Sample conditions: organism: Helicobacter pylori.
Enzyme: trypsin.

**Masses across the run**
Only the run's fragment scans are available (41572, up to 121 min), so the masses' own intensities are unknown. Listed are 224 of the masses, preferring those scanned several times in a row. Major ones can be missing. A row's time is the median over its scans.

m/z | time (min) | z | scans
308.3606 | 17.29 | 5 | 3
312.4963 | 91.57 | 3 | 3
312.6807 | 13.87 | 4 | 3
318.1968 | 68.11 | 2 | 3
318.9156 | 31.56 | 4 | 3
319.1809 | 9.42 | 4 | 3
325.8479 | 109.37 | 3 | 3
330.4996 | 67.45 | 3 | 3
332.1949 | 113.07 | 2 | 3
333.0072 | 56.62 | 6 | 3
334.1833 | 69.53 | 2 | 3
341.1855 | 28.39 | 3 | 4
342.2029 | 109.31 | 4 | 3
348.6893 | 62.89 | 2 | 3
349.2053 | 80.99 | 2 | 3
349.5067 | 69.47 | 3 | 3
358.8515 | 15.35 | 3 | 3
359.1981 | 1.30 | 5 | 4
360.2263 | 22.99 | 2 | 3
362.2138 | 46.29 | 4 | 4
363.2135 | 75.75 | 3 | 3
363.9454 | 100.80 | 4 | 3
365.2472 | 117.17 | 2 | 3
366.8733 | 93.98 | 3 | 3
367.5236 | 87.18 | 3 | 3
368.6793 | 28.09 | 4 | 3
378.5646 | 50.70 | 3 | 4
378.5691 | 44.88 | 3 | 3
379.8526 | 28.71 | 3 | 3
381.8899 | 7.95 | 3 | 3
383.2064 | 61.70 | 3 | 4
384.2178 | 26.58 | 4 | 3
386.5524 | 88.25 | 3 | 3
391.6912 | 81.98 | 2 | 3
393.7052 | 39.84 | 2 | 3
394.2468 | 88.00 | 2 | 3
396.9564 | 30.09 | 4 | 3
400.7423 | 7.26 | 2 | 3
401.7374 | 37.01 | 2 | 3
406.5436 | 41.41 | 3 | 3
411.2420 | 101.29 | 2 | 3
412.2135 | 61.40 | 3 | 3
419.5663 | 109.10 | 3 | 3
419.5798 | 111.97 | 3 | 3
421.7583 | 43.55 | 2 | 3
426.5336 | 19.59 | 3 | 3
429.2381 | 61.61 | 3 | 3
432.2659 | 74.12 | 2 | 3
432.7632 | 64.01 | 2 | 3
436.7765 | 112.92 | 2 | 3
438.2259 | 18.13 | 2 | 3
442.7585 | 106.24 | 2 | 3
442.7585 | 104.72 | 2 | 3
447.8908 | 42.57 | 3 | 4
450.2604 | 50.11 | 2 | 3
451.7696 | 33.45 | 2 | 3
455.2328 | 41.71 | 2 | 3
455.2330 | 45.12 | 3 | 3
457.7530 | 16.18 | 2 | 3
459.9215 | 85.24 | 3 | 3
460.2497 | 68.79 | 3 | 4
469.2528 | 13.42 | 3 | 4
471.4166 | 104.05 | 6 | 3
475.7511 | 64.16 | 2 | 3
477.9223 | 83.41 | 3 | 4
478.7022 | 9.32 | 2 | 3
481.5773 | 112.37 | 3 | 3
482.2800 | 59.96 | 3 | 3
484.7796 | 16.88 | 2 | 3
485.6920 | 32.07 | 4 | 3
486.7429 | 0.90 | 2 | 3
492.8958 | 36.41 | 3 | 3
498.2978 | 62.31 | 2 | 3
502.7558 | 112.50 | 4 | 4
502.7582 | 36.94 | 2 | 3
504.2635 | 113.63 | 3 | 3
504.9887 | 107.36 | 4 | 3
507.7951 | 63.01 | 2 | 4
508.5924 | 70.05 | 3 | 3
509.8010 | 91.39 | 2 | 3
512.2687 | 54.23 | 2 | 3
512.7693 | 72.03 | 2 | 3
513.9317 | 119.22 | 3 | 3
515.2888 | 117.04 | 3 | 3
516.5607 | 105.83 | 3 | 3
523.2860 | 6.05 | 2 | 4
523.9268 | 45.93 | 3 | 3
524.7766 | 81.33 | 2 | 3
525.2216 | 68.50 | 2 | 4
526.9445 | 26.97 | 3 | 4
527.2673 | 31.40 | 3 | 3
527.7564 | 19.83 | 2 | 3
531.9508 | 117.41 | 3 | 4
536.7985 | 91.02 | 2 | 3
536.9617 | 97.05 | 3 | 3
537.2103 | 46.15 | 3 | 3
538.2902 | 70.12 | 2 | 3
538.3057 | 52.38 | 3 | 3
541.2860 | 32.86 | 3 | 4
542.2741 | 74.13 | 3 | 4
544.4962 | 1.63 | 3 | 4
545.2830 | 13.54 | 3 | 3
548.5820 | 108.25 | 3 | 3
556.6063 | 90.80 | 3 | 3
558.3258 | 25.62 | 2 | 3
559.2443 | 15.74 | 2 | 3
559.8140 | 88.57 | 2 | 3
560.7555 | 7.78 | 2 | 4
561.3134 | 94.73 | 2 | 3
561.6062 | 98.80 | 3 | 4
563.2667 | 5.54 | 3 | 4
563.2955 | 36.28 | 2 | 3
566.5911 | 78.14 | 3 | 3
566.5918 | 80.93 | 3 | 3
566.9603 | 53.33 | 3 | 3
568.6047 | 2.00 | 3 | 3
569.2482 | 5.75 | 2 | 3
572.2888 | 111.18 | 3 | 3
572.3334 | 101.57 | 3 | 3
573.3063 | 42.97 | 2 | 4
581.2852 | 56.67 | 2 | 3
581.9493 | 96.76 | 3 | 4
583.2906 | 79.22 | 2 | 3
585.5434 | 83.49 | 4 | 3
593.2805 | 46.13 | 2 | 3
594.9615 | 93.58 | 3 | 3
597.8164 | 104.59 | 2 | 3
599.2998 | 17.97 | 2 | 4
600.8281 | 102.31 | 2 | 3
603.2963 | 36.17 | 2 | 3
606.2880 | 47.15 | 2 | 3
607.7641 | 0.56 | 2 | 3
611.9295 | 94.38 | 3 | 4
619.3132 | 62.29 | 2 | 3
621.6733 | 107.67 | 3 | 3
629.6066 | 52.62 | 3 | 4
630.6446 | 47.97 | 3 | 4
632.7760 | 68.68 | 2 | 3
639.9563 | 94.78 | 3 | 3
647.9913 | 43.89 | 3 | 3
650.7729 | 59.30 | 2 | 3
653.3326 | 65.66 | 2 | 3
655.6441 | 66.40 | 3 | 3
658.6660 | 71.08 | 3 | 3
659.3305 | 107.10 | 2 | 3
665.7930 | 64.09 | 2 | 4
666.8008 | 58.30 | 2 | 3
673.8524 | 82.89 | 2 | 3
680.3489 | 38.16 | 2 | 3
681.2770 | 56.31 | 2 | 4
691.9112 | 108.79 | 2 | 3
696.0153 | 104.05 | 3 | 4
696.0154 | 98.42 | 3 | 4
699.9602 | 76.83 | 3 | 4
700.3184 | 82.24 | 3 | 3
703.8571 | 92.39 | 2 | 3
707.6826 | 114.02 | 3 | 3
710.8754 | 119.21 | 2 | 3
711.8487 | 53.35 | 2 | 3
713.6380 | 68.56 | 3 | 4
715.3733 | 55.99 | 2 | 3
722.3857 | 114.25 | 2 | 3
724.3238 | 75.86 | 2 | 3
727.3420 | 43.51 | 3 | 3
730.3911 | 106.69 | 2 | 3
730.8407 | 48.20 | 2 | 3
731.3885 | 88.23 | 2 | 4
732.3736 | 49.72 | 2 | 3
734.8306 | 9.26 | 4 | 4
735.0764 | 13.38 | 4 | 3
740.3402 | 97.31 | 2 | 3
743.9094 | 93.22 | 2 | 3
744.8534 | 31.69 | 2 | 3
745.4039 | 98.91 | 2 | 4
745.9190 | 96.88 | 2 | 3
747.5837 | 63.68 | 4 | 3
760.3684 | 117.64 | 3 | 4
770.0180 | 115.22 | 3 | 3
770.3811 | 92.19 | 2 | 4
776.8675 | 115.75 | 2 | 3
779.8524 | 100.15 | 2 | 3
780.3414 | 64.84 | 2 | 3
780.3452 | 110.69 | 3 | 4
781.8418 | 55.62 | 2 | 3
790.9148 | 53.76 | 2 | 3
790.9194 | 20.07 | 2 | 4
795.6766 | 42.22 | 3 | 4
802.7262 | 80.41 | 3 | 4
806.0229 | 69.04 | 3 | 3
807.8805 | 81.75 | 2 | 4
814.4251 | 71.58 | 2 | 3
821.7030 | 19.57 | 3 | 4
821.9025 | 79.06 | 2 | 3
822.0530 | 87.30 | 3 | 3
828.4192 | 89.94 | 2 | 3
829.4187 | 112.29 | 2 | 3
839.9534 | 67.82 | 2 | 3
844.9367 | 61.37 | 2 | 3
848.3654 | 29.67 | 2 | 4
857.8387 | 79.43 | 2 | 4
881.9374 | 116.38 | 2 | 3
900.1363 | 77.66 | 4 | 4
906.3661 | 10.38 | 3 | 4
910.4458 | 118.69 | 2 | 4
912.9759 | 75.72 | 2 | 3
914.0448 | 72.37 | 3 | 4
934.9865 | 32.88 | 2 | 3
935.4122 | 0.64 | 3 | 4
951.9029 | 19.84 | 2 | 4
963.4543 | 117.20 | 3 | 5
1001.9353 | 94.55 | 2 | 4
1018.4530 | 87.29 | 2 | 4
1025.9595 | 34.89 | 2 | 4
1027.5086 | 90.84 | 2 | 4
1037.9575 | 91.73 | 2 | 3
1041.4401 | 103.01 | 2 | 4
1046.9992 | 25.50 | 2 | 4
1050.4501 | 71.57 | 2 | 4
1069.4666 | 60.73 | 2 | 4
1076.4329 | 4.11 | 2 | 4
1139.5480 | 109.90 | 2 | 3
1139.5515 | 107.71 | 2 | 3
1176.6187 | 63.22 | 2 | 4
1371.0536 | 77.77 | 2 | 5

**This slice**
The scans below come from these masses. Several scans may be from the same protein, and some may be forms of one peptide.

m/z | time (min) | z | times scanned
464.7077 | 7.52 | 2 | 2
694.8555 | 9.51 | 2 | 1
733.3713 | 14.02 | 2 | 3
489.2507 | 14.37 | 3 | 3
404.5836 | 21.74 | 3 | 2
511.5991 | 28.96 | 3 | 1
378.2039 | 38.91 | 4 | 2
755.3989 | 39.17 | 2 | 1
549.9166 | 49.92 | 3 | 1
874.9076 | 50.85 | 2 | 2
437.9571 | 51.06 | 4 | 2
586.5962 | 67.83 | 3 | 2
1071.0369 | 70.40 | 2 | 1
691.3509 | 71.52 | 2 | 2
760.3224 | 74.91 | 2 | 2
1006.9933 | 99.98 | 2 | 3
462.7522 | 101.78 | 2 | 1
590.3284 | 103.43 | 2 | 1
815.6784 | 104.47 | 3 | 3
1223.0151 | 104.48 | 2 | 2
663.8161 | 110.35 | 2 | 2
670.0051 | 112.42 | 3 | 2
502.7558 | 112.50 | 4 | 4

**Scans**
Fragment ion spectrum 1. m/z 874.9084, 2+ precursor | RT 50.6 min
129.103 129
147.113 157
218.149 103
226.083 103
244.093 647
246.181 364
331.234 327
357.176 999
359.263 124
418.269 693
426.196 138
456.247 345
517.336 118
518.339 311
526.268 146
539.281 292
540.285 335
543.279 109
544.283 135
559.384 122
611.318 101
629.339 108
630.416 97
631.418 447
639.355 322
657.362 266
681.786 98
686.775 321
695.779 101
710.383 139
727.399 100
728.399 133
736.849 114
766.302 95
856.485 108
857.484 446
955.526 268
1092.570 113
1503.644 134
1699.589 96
Possible peptides:
* FEGC(cam)YHGHSDSLLVK, secure, 99%
From: Glutamate-1-semialdehyde 2,1-aminomutase (hemL, Q9ZMD0)
Peak assignments:
- y1-H2O, 129.10
- y1, 147.11
- y2, 246.18
- y3, 359.26
- y5, 559.38
- b12-H2O++, 686.78
- b12++, 695.78
- y13++, 736.85
- y9, 955.53
- y10, 1092.57
- b13, 1503.64

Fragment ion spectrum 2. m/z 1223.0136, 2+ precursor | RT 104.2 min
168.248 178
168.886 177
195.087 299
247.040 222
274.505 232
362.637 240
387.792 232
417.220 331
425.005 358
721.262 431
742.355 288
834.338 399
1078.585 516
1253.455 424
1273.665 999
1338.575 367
Possible peptides:
* GHDM(ox)TYIC(cam)LDNENYANTGGQR, probable, 90%
From: Pyruvate ferredoxin oxidoreductase (DD776_06115, A0A0L0Q4W7)
Peak assignments:
- b2, 195.09
- y4, 417.22
- b6, 721.26
- b7, 834.34
- y12, 1338.58

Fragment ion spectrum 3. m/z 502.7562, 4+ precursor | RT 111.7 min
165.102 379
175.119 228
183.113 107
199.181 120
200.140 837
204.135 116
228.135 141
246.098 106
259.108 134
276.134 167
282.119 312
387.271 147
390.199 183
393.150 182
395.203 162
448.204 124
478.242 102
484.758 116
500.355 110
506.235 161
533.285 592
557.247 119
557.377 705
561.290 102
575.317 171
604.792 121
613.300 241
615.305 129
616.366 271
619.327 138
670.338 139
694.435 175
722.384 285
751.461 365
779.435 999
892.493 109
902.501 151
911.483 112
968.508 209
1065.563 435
Possible peptides:
* FQGSHLLC(cam)PGC(cam)GHGIIVR, secure, 99%
From: Pyruvate ferredoxin oxidoreductase (DD776_06115, A0A0L0Q4W7)
Peak assignments:
- y1, 175.12
- b2-NH3, 259.11
- b2, 276.13
- int. GSH, 282.12
- y3, 387.27
- int. GSHL, 395.20
- y9++, 484.76
- y4, 500.36
- y10++, 533.29
- b5, 557.25
- y5, 557.38
- y11-NH3++, 604.79
- y11++, 613.30
- y6, 694.44
- y7, 751.46
- y8, 911.48
- y9, 968.51
- y10, 1065.56

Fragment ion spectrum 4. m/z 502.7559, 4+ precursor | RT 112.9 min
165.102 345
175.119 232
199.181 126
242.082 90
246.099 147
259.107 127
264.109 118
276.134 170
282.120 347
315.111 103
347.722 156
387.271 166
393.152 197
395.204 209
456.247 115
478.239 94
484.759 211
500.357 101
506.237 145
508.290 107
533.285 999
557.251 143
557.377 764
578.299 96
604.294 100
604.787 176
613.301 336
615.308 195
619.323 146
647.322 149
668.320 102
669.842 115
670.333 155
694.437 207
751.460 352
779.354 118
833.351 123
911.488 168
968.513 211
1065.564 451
Same precursor as scan 3. Recurring here: that scan's y6, y7, y8, y9, y9++, y10, y10++ and y11++.
Possible peptides:
* FQGSHLLC(cam)PGC(cam)GHGIIVR, secure, 99%
From: Pyruvate ferredoxin oxidoreductase (DD776_06115, A0A0L0Q4W7)
Peak assignments:
- y1, 175.12
- b2-NH3, 259.11
- int. GSH-H2O, 264.11
- b2, 276.13
- int. GSH, 282.12
- int. C(cam)PG, 315.11
- y6++, 347.72
- y3, 387.27
- int. GSHL, 395.20
- y8++, 456.25
- y9++, 484.76
- y4, 500.36
- y10++, 533.29
- b5, 557.25
- y5, 557.38
- y16+++, 578.30
- y11-NH3++, 604.79
- y11++, 613.30
- y12++, 669.84
- b6, 670.33
- y6, 694.44
- y7, 751.46
- y8, 911.49
- y9, 968.51
- y10, 1065.56

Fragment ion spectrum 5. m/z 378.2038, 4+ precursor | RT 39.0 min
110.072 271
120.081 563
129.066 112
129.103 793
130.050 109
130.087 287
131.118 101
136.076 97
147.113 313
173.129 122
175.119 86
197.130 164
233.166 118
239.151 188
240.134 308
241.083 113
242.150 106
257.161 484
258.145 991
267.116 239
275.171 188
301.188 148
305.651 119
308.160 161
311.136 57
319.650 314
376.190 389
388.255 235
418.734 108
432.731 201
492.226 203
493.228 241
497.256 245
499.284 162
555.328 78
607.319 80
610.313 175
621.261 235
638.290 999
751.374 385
Possible peptides:
* KENEHIIEELQK, secure, 99%
From: Pyruvate ferredoxin oxidoreductase (DD776_06115, A0A0L0Q4W7)
Peak assignments:
- H immonium, 110.07
- y1-H2O, 129.10
- y1-NH3, 130.09
- y1, 147.11
- b2-H2O, 240.13
- int. LQ, 242.15
- y2-H2O, 257.16
- b2, 258.15
- y2, 275.17
- b5-NH3++, 311.14
- b5++, 319.65
- b6++, 376.19
- y3, 388.26
- b7++, 432.73
- b8++, 497.26
- y4-H2O, 499.28
- b5-NH3, 621.26
- b5, 638.29
- b6, 751.37

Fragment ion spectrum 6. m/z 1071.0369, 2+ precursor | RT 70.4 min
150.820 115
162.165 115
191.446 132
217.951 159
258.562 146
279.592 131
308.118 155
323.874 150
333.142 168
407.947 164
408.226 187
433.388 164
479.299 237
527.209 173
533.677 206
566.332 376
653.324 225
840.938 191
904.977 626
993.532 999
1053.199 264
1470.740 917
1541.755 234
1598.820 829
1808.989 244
Possible peptides:
* SGSTPLGASTSTTPSGSVSFGKK, probable, 90%
From: Pyruvate ferredoxin oxidoreductase (DD776_06115, A0A0L0Q4W7)
Peak assignments:
- b4, 333.14
- y4, 479.30
- y5, 566.33
- b8-H2O, 653.32
- y19++, 904.98
- y10, 993.53
- y15, 1470.74
- y16, 1541.76
- y17, 1598.82

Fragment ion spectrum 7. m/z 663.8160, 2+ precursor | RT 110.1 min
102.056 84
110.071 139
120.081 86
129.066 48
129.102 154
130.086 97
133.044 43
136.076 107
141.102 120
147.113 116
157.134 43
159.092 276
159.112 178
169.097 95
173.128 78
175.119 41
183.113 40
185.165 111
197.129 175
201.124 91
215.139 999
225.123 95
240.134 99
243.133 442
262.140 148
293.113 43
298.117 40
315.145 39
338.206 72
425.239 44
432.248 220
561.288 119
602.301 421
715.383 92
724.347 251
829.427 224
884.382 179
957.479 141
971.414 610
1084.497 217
Possible peptides:
* EIISC(cam)YEGLDK, secure, 99%
From: Glutamate-1-semialdehyde 2,1-aminomutase (hemL, Q9ZMD0)
Peak assignments:
- a1, 102.06
- y1-H2O, 129.10
- y1-NH3, 130.09
- C(cam) immonium, 133.04
- Y immonium, 136.08
- y1, 147.11
- int. IS-CO, 173.13
- int. IS-H2O, 183.11
- int. IS, 201.12
- a2, 215.14
- b2-H2O, 225.12
- b2, 243.13
- y2, 262.14
- int. YE, 293.11
- b3-H2O, 338.21
- b4-H2O, 425.24
- y4, 432.25
- y5, 561.29
- y6, 724.35
- y7, 884.38
- y8, 971.41
- y9, 1084.50

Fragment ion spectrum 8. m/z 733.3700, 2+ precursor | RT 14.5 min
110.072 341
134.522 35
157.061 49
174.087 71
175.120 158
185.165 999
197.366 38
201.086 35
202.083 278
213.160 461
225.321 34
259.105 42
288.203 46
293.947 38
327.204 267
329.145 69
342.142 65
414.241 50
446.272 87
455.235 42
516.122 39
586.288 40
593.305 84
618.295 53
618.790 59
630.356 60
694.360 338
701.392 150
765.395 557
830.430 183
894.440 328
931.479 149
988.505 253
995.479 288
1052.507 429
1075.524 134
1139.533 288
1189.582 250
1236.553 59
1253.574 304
Possible peptides:
* LVNSGTEATM(ox)SAIR, secure, 99%
From: Glutamate-1-semialdehyde 2,1-aminomutase (hemL, Q9ZMD0)
Peak assignments:
- int. NS-CO, 174.09
- y1, 175.12
- a2, 185.17
- int. EA, 201.09
- int. NS, 202.08
- b2, 213.16
- int. NSG, 259.11
- y2, 288.20
- b3, 327.20
- b4, 414.24
- y4, 446.27
- y5, 593.31
- y12-H2O++, 618.30
- y12-NH3++, 618.79
- y6-CH4SO, 630.36
- y6, 694.36
- y7-CH4SO, 701.39
- y7, 765.40
- y8, 894.44
- y10-CH4SO, 988.51
- y9, 995.48
- y10, 1052.51
- y11, 1139.53
- y12-CH4SO, 1189.58
- y12-NH3, 1236.55
- y12, 1253.57

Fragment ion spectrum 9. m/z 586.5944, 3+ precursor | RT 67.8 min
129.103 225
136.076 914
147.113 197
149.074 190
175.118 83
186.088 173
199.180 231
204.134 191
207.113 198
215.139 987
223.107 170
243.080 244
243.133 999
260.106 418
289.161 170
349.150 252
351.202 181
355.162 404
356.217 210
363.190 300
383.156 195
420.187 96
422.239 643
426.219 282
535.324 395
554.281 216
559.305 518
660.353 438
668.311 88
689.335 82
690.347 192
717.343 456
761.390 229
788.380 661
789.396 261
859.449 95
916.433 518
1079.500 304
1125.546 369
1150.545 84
Possible peptides:
* MQYANAYQAYQHNR, probable, 90%
From: Flagellar secretion chaperone FliS (fliS, A0AAE7DUB1)
Peak assignments:
- Y immonium, 136.08
- y1, 175.12
- b2-NH3, 243.08
- b2, 260.11
- y2, 289.16
- int. YAN, 349.15
- int. YANA, 420.19
- y3, 426.22
- y4, 554.28
- y11++, 668.31
- y5, 717.34
- y6, 788.38
- y7, 916.43
- y8, 1079.50
- y9, 1150.55

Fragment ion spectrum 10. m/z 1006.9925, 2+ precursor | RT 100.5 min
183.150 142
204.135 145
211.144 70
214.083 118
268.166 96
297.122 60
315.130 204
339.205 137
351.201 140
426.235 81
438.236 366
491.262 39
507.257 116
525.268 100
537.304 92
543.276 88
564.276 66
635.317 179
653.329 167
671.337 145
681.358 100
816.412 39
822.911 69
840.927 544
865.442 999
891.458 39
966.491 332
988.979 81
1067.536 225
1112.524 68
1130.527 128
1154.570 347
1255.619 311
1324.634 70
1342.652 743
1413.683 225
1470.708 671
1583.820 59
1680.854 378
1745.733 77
Relative to scan 6, the neutral mass is about 128.09 Da lighter. Shifted by that mass: scan 6's y4 to 351.20 (y3 here), y5 to 438.24 (y4 here), y10 to 865.44 (y9 here), y15 to 1342.65 (y14 here), y16 to 1413.68 (y15 here).
Possible peptides:
* SGSTPLGASTSTTPSGSVSFGK, secure, 99%
From: Pyruvate ferredoxin oxidoreductase (DD776_06115, A0A0L0Q4W7)
Peak assignments:
- int. PL-CO, 183.15
- y2, 204.14
- int. PL, 211.14
- b3-H2O, 214.08
- int. PLG, 268.17
- b4-H2O, 315.13
- int. PLGA, 339.21
- y3, 351.20
- int. PLGAS, 426.24
- y4, 438.24
- b6-H2O, 525.27
- y5, 537.30
- b6, 543.28
- b8-H2O, 653.33
- b8, 671.34
- y7, 681.36
- y18++, 840.93
- y9, 865.44
- y19++, 891.46
- y10, 966.49
- y11, 1067.54
- b13-H2O, 1130.53
- y12, 1154.57
- y13, 1255.62
- y14-H2O, 1324.63
- y14, 1342.65
- y15, 1413.68
- y16, 1470.71
- y18, 1680.85

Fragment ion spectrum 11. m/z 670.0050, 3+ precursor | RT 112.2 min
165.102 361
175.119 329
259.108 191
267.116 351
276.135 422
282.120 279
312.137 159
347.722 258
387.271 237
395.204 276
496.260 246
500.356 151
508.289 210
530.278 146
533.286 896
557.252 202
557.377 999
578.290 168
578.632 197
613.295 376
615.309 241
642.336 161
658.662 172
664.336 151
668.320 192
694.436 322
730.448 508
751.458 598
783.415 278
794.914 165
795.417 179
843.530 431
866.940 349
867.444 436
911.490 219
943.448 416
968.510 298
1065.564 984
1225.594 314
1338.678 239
The same neutral mass as scan 4, in a different charge state. Shared peaks include that scan's y6, y6++, y7, y8, y9, y10, y10++ and y11++.
Possible peptides:
* FQGSHLLC(cam)PGC(cam)GHGIIVR, secure, 99%
From: Pyruvate ferredoxin oxidoreductase (DD776_06115, A0A0L0Q4W7)
Peak assignments:
- y1, 175.12
- b2-NH3, 259.11
- b2, 276.14
- int. GSH, 282.12
- y6++, 347.72
- y3, 387.27
- int. GSHL, 395.20
- y4, 500.36
- y10++, 533.29
- b5, 557.25
- y5, 557.38
- y11++, 613.30
- p-NH3+++, 664.34
- y6, 694.44
- y7, 751.46
- b7, 783.42
- y14++, 794.91
- y14++ isotope, 795.42
- y16++, 866.94
- y16++ isotope, 867.44
- y8, 911.49
- b8, 943.45
- y9, 968.51
- y10, 1065.56
- y11, 1225.59
- y12, 1338.68

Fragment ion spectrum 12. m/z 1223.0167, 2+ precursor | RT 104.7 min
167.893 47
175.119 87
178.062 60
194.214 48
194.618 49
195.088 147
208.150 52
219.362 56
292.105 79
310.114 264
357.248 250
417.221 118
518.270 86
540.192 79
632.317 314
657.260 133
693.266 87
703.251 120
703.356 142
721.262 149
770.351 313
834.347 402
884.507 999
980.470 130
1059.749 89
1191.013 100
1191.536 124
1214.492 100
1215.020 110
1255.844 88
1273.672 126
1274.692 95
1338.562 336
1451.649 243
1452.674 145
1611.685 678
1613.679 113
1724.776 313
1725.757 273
The same precursor as scan 2. Recurring here: scan 2's b2, b6, b7, y4 and y12.
Possible peptides:
* GHDM(ox)TYIC(cam)LDNENYANTGGQR, secure, 99%
From: Pyruvate ferredoxin oxidoreductase (DD776_06115, A0A0L0Q4W7)
Peak assignments:
- y1, 175.12
- b2, 195.09
- b3-H2O, 292.11
- b3, 310.11
- y4, 417.22
- y5, 518.27
- b5-H2O, 540.19
- y6, 632.32
- b6-CH4SO, 657.26
- a6, 693.27
- b6-H2O, 703.25
- y7, 703.36
- b6, 721.26
- b7-CH4SO, 770.35
- b7, 834.35
- y9, 980.47
- p-CH4SO++, 1191.01
- p-NH3++, 1214.49
- y12, 1338.56
- y13, 1451.65
- y14, 1611.69
- y15, 1724.78

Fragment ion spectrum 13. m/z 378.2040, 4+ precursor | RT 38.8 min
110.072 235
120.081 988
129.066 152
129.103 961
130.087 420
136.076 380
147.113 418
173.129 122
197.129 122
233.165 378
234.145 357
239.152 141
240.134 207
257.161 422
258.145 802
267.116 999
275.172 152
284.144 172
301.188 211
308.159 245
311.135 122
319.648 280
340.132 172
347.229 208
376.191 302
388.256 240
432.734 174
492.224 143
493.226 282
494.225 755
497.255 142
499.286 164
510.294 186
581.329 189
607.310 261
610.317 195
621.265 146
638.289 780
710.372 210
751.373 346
The same precursor as scan 5 and at about the same time. The peaks in common include that scan's b5++, b6, b6++, b7++, b8++, y1, y2 and y3.
Possible peptides:
* KENEHIIEELQK, secure, 99%
From: Pyruvate ferredoxin oxidoreductase (DD776_06115, A0A0L0Q4W7)
Peak assignments:
- H immonium, 110.07
- y1-H2O, 129.10
- y1-NH3, 130.09
- y1, 147.11
- b2-H2O, 240.13
- y2-H2O, 257.16
- b2, 258.15
- y2, 275.17
- b5-NH3++, 311.14
- b5++, 319.65
- b6++, 376.19
- y3, 388.26
- b7++, 432.73
- b8++, 497.26
- y4-H2O, 499.29
- b5-NH3, 621.27
- b5, 638.29
- b6, 751.37

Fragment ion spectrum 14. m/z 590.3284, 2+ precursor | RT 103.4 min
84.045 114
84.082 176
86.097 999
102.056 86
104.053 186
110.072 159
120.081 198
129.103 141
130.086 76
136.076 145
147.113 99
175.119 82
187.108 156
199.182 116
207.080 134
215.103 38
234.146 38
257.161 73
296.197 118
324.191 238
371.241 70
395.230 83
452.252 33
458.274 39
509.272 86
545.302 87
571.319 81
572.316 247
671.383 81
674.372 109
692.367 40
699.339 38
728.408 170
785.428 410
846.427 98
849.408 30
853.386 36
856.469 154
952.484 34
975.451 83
Possible peptides:
* (pyro)-QVIAGGVNSPVR, secure, 99%
From: Glutamate-1-semialdehyde 2,1-aminomutase (hemL, Q9ZMD0)
Peak assignments:
- a1, 84.05
- L/I immonium, 86.10
- y1, 175.12
- y2-NH3, 257.16
- a3, 296.20
- b3, 324.19
- y3, 371.24
- b4, 395.23
- b5, 452.25
- y4, 458.27
- b6, 509.27
- y5, 572.32
- y6, 671.38
- y7, 728.41
- y8, 785.43
- y9, 856.47

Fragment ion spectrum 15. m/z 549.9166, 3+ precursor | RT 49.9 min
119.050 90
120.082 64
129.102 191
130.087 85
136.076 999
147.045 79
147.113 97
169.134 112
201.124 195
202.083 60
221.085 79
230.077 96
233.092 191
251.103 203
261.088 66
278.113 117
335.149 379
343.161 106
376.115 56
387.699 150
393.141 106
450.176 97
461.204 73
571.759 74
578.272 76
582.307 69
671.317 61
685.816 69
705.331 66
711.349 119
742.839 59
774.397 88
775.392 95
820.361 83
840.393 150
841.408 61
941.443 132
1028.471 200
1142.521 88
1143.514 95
Possible peptides:
* YNDLNSTEEC(cam)FKK, secure, 99%
From: Glutamate-1-semialdehyde 2,1-aminomutase (hemL, Q9ZMD0)
Peak assignments:
- F immonium, 120.08
- y1-H2O, 129.10
- y1-NH3, 130.09
- Y immonium, 136.08
- y1, 147.11
- int. NS, 202.08
- int. ND, 230.08
- b2-NH3, 261.09
- b2, 278.11
- int. NDL, 343.16
- b3-NH3, 376.12
- b3, 393.14
- y9++, 571.76
- y4, 582.31
- y11++, 685.82
- y5, 711.35
- y12++, 742.84
- y6, 840.39
- y7, 941.44
- y8, 1028.47
- y9, 1142.52

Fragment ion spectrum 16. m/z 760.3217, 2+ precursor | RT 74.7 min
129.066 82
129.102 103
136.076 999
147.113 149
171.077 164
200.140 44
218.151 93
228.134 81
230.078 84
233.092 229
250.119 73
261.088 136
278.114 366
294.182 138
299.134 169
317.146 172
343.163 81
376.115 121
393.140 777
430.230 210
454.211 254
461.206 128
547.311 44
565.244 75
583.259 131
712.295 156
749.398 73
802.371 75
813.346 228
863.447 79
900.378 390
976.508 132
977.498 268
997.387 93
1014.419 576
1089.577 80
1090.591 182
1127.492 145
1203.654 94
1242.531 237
Against scan 15, the neutral mass is about 128.10 Da lighter. Recurring here: that scan's b2, b3 and y1. Moved by the same mass: scan 15's y4 to 454.21 (y3 here), y5 to 583.26 (y4 here), y6 to 712.30 (y5 here), y7 to 813.35 (y6 here), y8 to 900.38 (y7 here).
Possible peptides:
* YNDLNSTEEC(cam)FK, secure, 99%
From: Glutamate-1-semialdehyde 2,1-aminomutase (hemL, Q9ZMD0)
Peak assignments:
- y1-H2O, 129.10
- Y immonium, 136.08
- y1, 147.11
- int. LN-CO, 200.14
- int. LN, 228.13
- int. ND, 230.08
- a2, 250.12
- b2-NH3, 261.09
- b2, 278.11
- y2, 294.18
- int. NDL, 343.16
- b3-NH3, 376.12
- b3, 393.14
- y3, 454.21
- y4-H2O, 565.24
- y4, 583.26
- y5, 712.30
- y6, 813.35
- y7, 900.38
- y8-NH3, 997.39
- y8, 1014.42
- y10, 1242.53

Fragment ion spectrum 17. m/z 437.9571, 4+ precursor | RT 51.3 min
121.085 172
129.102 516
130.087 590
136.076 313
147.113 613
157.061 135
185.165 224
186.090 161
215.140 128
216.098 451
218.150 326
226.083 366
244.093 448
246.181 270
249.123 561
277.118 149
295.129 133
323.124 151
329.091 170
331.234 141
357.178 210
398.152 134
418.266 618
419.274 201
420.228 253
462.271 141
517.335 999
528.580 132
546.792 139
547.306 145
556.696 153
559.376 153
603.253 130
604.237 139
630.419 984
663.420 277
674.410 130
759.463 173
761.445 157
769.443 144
The same neutral mass as scan 1, at another charge. Recurring here: scan 1's y1, y2 and y5.
Possible peptides:
* FEGC(cam)YHGHSDSLLVK, secure, 99%
From: Glutamate-1-semialdehyde 2,1-aminomutase (hemL, Q9ZMD0)
Peak assignments:
- y1-H2O, 129.10
- y1-NH3, 130.09
- Y immonium, 136.08
- y1, 147.11
- y2, 246.18
- a2, 249.12
- b2, 277.12
- y10++, 546.79
- y5, 559.38
- y6, 674.41
- y7, 761.45

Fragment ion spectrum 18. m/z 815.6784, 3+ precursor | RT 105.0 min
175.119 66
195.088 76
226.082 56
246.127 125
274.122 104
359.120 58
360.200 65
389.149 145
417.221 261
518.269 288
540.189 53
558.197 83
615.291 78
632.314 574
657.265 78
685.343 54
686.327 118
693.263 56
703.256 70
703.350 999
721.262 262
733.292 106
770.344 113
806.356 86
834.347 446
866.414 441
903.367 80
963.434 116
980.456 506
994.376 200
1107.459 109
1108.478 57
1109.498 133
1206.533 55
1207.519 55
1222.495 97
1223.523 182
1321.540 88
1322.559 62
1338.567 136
The same neutral mass as scan 2, at another charge. Shared peaks include scan 2's b2, b6, b7, y4 and y12.
Possible peptides:
* GHDM(ox)TYIC(cam)LDNENYANTGGQR, secure, 99%
From: Pyruvate ferredoxin oxidoreductase (DD776_06115, A0A0L0Q4W7)
Peak assignments:
- y1, 175.12
- b2, 195.09
- int. IC(cam)-CO, 246.13
- int. IC(cam), 274.12
- int. DNE, 359.12
- y3, 360.20
- int. C(cam)LD, 389.15
- y4, 417.22
- y5, 518.27
- b5-H2O, 540.19
- b5, 558.20
- y6-NH3, 615.29
- y6, 632.31
- b6-CH4SO, 657.27
- y7-H2O, 685.34
- y7-NH3, 686.33
- a6, 693.26
- b6-H2O, 703.26
- y7, 703.35
- b6, 721.26
- b12++, 733.29
- b7-CH4SO, 770.34
- a7, 806.36
- b7, 834.35
- y8, 866.41
- y9-NH3, 963.43
- y9, 980.46
- b8, 994.38
- b9, 1107.46
- y10, 1109.50
- b10, 1222.50
- y12-NH3, 1321.54
- y12, 1338.57

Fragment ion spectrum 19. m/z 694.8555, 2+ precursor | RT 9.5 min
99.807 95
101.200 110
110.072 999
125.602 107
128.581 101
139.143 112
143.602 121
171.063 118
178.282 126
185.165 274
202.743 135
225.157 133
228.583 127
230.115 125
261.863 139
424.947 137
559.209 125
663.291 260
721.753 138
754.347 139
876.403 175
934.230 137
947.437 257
Possible peptides:
* VLTQANVENDASK, probable, 90%
From: Flagellar secretion chaperone FliS (fliS, A0AAE7DUB1)
Peak assignments:
- a2, 185.17
- y6, 663.29
- y8, 876.40
- y9, 947.44

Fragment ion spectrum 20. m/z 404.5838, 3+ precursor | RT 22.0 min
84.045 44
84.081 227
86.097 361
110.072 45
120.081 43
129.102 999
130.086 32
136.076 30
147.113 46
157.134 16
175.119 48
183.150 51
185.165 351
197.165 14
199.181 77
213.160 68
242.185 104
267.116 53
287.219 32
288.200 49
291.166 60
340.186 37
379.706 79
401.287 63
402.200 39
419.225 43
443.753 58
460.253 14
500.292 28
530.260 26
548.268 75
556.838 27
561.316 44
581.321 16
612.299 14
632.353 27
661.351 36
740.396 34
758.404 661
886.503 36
Possible peptides:
* VLLKPIEQGSK, secure, 99%
From: NADH-quinone oxidoreductase subunit M (EC547_04430, A0AB37UZ52)
Peak assignments:
- E-H2O immonium, 84.05
- K-NH3 immonium, 84.08
- L/I immonium, 86.10
- y1-H2O, 129.10
- y1-NH3, 130.09
- y1, 147.11
- a2, 185.17
- b2, 213.16
- int. LK, 242.19
- y3, 291.17
- int. PIE, 340.19
- y7++, 379.71
- y4-NH3, 402.20
- y4, 419.23
- y8++, 443.75
- y9++, 500.29
- y5-H2O, 530.26
- y5, 548.27
- y10++, 556.84
- int. PIEQGS, 612.30
- y6, 661.35
- y7-H2O, 740.40
- y7, 758.40
- y8, 886.50

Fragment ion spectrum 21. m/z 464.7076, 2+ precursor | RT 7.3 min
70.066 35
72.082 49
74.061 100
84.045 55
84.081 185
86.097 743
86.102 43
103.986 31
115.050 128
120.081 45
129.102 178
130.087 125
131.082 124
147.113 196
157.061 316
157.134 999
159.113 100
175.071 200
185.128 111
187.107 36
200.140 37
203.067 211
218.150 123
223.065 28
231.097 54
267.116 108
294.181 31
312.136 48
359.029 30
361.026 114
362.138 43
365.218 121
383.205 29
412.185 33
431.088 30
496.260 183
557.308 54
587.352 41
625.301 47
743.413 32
Possible peptides:
* SDTEMFAK, secure, 99%
From: Glutamate-1-semialdehyde 2,1-aminomutase (hemL, Q9ZMD0)
Peak assignments:
- T immonium, 74.06
- E-H2O immonium, 84.05
- K-NH3 immonium, 84.08
- F immonium, 120.08
- y1-H2O, 129.10
- y1-NH3, 130.09
- y1, 147.11
- a2, 175.07
- y2-H2O, 200.14
- b2, 203.07
- y2, 218.15
- int. TEM, 362.14
- y3, 365.22
- y7-H2O++, 412.19
- y4, 496.26
- y5, 625.30

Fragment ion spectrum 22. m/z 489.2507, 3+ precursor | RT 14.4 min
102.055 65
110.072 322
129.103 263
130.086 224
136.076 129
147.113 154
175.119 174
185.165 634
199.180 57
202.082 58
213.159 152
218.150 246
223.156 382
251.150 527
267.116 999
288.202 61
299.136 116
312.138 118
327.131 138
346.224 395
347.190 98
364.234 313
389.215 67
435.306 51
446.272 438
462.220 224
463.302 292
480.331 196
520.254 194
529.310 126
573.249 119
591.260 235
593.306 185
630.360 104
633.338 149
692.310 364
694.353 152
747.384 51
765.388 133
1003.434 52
Same neutral mass as scan 8, in a different charge state and at about the same time. Shared peaks include scan 8's b2, y1, y2, y4, y5, y6 and y7.
Possible peptides:
* LVNSGTEATM(ox)SAIR, secure, 99%
From: Glutamate-1-semialdehyde 2,1-aminomutase (hemL, Q9ZMD0)
Peak assignments:
- E immonium, 102.06
- y1, 175.12
- a2, 185.17
- b2, 213.16
- y2, 288.20
- y4, 446.27
- y5-CH4SO, 529.31
- y5, 593.31
- y6-CH4SO, 630.36
- y6, 694.35
- y7-H2O, 747.38
- y7, 765.39
- b10-NH3, 1003.43

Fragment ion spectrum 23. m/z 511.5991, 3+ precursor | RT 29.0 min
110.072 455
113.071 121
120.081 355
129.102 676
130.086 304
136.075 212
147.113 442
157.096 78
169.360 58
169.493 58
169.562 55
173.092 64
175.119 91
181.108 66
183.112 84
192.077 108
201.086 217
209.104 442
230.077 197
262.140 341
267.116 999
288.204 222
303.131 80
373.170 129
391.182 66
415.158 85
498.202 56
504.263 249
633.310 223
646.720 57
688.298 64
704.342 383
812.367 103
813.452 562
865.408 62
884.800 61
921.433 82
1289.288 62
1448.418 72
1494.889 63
Possible peptides: unassigned

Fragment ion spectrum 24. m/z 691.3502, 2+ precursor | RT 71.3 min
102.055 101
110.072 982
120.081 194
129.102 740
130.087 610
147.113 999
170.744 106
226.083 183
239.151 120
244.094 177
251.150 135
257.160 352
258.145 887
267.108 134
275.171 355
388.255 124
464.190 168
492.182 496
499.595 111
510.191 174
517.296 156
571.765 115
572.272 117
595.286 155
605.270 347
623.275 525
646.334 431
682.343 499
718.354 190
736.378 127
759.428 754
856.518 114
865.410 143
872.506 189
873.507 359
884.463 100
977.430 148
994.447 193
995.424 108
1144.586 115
Compared with scan 5, the neutral mass is about 128.10 Da lighter. Shared peaks include scan 5's y1, y2 and y3. Moved by the same mass: that scan's b5 to 510.19 (b4 here), b6 to 623.28 (b5 here).
Possible peptides:
* ENEHIIEELQK, secure, 99%
From: Pyruvate ferredoxin oxidoreductase (DD776_06115, A0A0L0Q4W7)
Peak assignments:
- a1, 102.06
- H immonium, 110.07
- y1-H2O, 129.10
- y1-NH3, 130.09
- y1, 147.11
- b2-H2O, 226.08
- b2, 244.09
- int. HI, 251.15
- y2-H2O, 257.16
- y2-NH3, 258.15
- int. EH, 267.11
- y2, 275.17
- y3, 388.26
- b4-H2O, 492.18
- b4, 510.19
- y4, 517.30
- a5, 595.29
- b5-H2O, 605.27
- b5, 623.28
- y5, 646.33
- p-H2O++, 682.34
- b6-H2O, 718.35
- y6, 759.43
- b7, 865.41
- y7, 872.51
- b8-NH3, 977.43
- b8, 994.45

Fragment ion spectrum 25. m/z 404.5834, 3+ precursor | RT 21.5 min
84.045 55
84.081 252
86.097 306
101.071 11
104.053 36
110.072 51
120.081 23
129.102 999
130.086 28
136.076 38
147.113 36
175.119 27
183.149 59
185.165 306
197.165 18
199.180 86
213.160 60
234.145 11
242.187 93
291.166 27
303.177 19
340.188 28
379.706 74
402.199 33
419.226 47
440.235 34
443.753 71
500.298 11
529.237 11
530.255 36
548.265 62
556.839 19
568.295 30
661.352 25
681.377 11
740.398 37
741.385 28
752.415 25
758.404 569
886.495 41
The same precursor as scan 20. The peaks in common include that scan's y5, y6, y7, y7++, y8, y8++, y9++ and y10++.
Possible peptides:
* VLLKPIEQGSK, secure, 99%
From: NADH-quinone oxidoreductase subunit M (EC547_04430, A0AB37UZ52)
Peak assignments:
- E-H2O immonium, 84.05
- K-NH3 immonium, 84.08
- L/I immonium, 86.10
- Q immonium, 101.07
- y1-H2O, 129.10
- y1-NH3, 130.09
- y1, 147.11
- a2, 185.17
- b2, 213.16
- y2, 234.15
- int. LK, 242.19
- y3, 291.17
- int. PIE, 340.19
- y7++, 379.71
- y4-NH3, 402.20
- y4, 419.23
- y8++, 443.75
- y9++, 500.30
- y5-H2O, 530.26
- y5, 548.27
- y10++, 556.84
- y6, 661.35
- y7-H2O, 740.40
- y7-NH3, 741.39
- y7, 758.40
- y8, 886.50
Likely also present: MDREQVVALQHQR, charge 4, m/z 403.21; its peaks: y1 175.12, y2 303.18, y3 440.24, y4 568.30, y5 681.38, y6 752.42

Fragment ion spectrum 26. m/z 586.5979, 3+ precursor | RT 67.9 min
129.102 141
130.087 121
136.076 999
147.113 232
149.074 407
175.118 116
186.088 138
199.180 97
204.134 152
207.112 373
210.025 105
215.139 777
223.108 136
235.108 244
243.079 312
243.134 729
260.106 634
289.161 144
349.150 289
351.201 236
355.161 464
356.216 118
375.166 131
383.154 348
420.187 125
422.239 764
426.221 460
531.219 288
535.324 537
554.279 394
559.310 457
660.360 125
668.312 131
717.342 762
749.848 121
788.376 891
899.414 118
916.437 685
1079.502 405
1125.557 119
Same precursor as scan 9 and at about the same time. Shared peaks include that scan's y2, y3, y4, y5, y6, y7, y8 and y11++.
Possible peptides:
* MQYANAYQAYQHNR, secure, 99%
From: Flagellar secretion chaperone FliS (fliS, A0AAE7DUB1)
Peak assignments:
- Y immonium, 136.08
- y1, 175.12
- int. AN, 186.09
- int. YA-CO, 207.11
- int. YA, 235.11
- b2-NH3, 243.08
- b2, 260.11
- y2, 289.16
- int. YAN, 349.15
- int. YANA, 420.19
- y3, 426.22
- y4, 554.28
- y11++, 668.31
- y5, 717.34
- y12++, 749.85
- y6, 788.38
- y7-NH3, 899.41
- y7, 916.44
- y8, 1079.50

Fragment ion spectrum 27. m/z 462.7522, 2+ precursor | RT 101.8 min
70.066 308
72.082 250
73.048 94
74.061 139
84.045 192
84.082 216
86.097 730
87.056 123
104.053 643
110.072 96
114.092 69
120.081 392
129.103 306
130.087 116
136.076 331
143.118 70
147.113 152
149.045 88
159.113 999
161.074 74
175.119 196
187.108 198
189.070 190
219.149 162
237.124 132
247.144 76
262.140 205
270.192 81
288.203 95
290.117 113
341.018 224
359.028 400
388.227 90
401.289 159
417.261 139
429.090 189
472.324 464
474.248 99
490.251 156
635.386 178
Possible peptides:
* MGTYALLR, secure, 99%
From: NADH-quinone oxidoreductase subunit M (EC547_04430, A0AB37UZ52)
Peak assignments:
- T immonium, 74.06
- L/I immonium, 86.10
- M immonium, 104.05
- Y immonium, 136.08
- a2, 161.07
- y1, 175.12
- b2, 189.07
- y2-H2O, 270.19
- y2, 288.20
- b3, 290.12
- y7-H2O++, 388.23
- y3, 401.29
- y4, 472.32
- y5, 635.39

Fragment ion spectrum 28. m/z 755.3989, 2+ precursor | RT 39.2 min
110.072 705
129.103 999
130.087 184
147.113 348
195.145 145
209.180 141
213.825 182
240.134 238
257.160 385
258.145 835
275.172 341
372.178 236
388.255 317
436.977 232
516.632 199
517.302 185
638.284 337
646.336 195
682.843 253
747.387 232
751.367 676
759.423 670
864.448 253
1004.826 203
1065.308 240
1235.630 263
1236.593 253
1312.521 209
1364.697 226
Same neutral mass as scan 5, at another charge and at about the same time. Recurring here: scan 5's b2, b5, b6, y1, y2 and y3.
Possible peptides:
* KENEHIIEELQK, secure, 99%
From: Pyruvate ferredoxin oxidoreductase (DD776_06115, A0A0L0Q4W7)
Peak assignments:
- H immonium, 110.07
- y1-H2O, 129.10
- y1-NH3, 130.09
- y1, 147.11
- b2-H2O, 240.13
- y2-H2O, 257.16
- b2, 258.15
- y2, 275.17
- int. IEE, 372.18
- y3, 388.26
- y4, 517.30
- b5, 638.28
- y5, 646.34
- y11-NH3++, 682.84
- b6, 751.37
- y6, 759.42
- b7, 864.45
- b10, 1235.63

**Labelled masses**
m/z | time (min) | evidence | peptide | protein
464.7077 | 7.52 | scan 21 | SDTEMFAK | hemL
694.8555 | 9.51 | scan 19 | VLTQANVENDASK | fliS
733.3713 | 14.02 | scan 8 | LVNSGTEATM(ox)SAIR | hemL
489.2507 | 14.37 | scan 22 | LVNSGTEATM(ox)SAIR | hemL
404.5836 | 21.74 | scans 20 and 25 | VLLKPIEQGSK | NADH-quinone oxidoreductase subunit M (A0AB37UZ52)
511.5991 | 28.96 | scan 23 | unassigned | -
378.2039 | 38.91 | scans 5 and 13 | KENEHIIEELQK | Pyruvate ferredoxin oxidoreductase (A0A0L0Q4W7)
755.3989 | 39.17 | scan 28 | KENEHIIEELQK | Pyruvate ferredoxin oxidoreductase (A0A0L0Q4W7)
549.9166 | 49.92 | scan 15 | YNDLNSTEEC(cam)FKK | hemL
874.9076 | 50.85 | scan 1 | FEGC(cam)YHGHSDSLLVK | hemL
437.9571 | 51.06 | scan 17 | FEGC(cam)YHGHSDSLLVK | hemL
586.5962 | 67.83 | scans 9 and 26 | MQYANAYQAYQHNR | fliS
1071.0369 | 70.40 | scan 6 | SGSTPLGASTSTTPSGSVSFGKK | Pyruvate ferredoxin oxidoreductase (A0A0L0Q4W7)
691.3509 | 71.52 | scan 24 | ENEHIIEELQK | Pyruvate ferredoxin oxidoreductase (A0A0L0Q4W7)
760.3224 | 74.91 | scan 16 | YNDLNSTEEC(cam)FK | hemL
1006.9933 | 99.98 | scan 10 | SGSTPLGASTSTTPSGSVSFGK | Pyruvate ferredoxin oxidoreductase (A0A0L0Q4W7)
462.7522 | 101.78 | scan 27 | MGTYALLR | NADH-quinone oxidoreductase subunit M (A0AB37UZ52)
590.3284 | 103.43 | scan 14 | (pyro)-QVIAGGVNSPVR | hemL
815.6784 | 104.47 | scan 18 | GHDM(ox)TYIC(cam)LDNENYANTGGQR | Pyruvate ferredoxin oxidoreductase (A0A0L0Q4W7)
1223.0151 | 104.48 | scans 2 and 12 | GHDM(ox)TYIC(cam)LDNENYANTGGQR | Pyruvate ferredoxin oxidoreductase (A0A0L0Q4W7)
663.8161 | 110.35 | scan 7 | EIISC(cam)YEGLDK | hemL
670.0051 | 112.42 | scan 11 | FQGSHLLC(cam)PGC(cam)GHGIIVR | Pyruvate ferredoxin oxidoreductase (A0A0L0Q4W7)
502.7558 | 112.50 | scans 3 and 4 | FQGSHLLC(cam)PGC(cam)GHGIIVR | Pyruvate ferredoxin oxidoreductase (A0A0L0Q4W7)

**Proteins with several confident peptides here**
- Scans 1, 7, 8, 14, 15, 16, 17, 21 and 22: 7 peptides of Glutamate-1-semialdehyde 2,1-aminomutase (hemL, Q9ZMD0). These scans cover residues 15-26, 100-110, 113-126, 140-154, 183-195 and 374-381 of its 430 residues.
- Scans 2, 3, 4, 5, 6, 10, 11, 12, 13, 18, 24 and 28: 6 peptides of Pyruvate ferredoxin oxidoreductase (DD776_06115, A0A0L0Q4W7). These scans cover residues 18-35, 129-172 and 286-297 of its 314 residues.
- Scans 9, 19 and 26: 2 peptides of Flagellar secretion chaperone FliS (fliS, A0AAE7DUB1). These scans cover residues 1-14 and 90-102 of its 126 residues.
- Scans 20, 25 and 27: 2 peptides of NADH-quinone oxidoreductase subunit M (EC547_04430, A0AB37UZ52). These scans cover residues 254-261 and 473-483 of its 512 residues.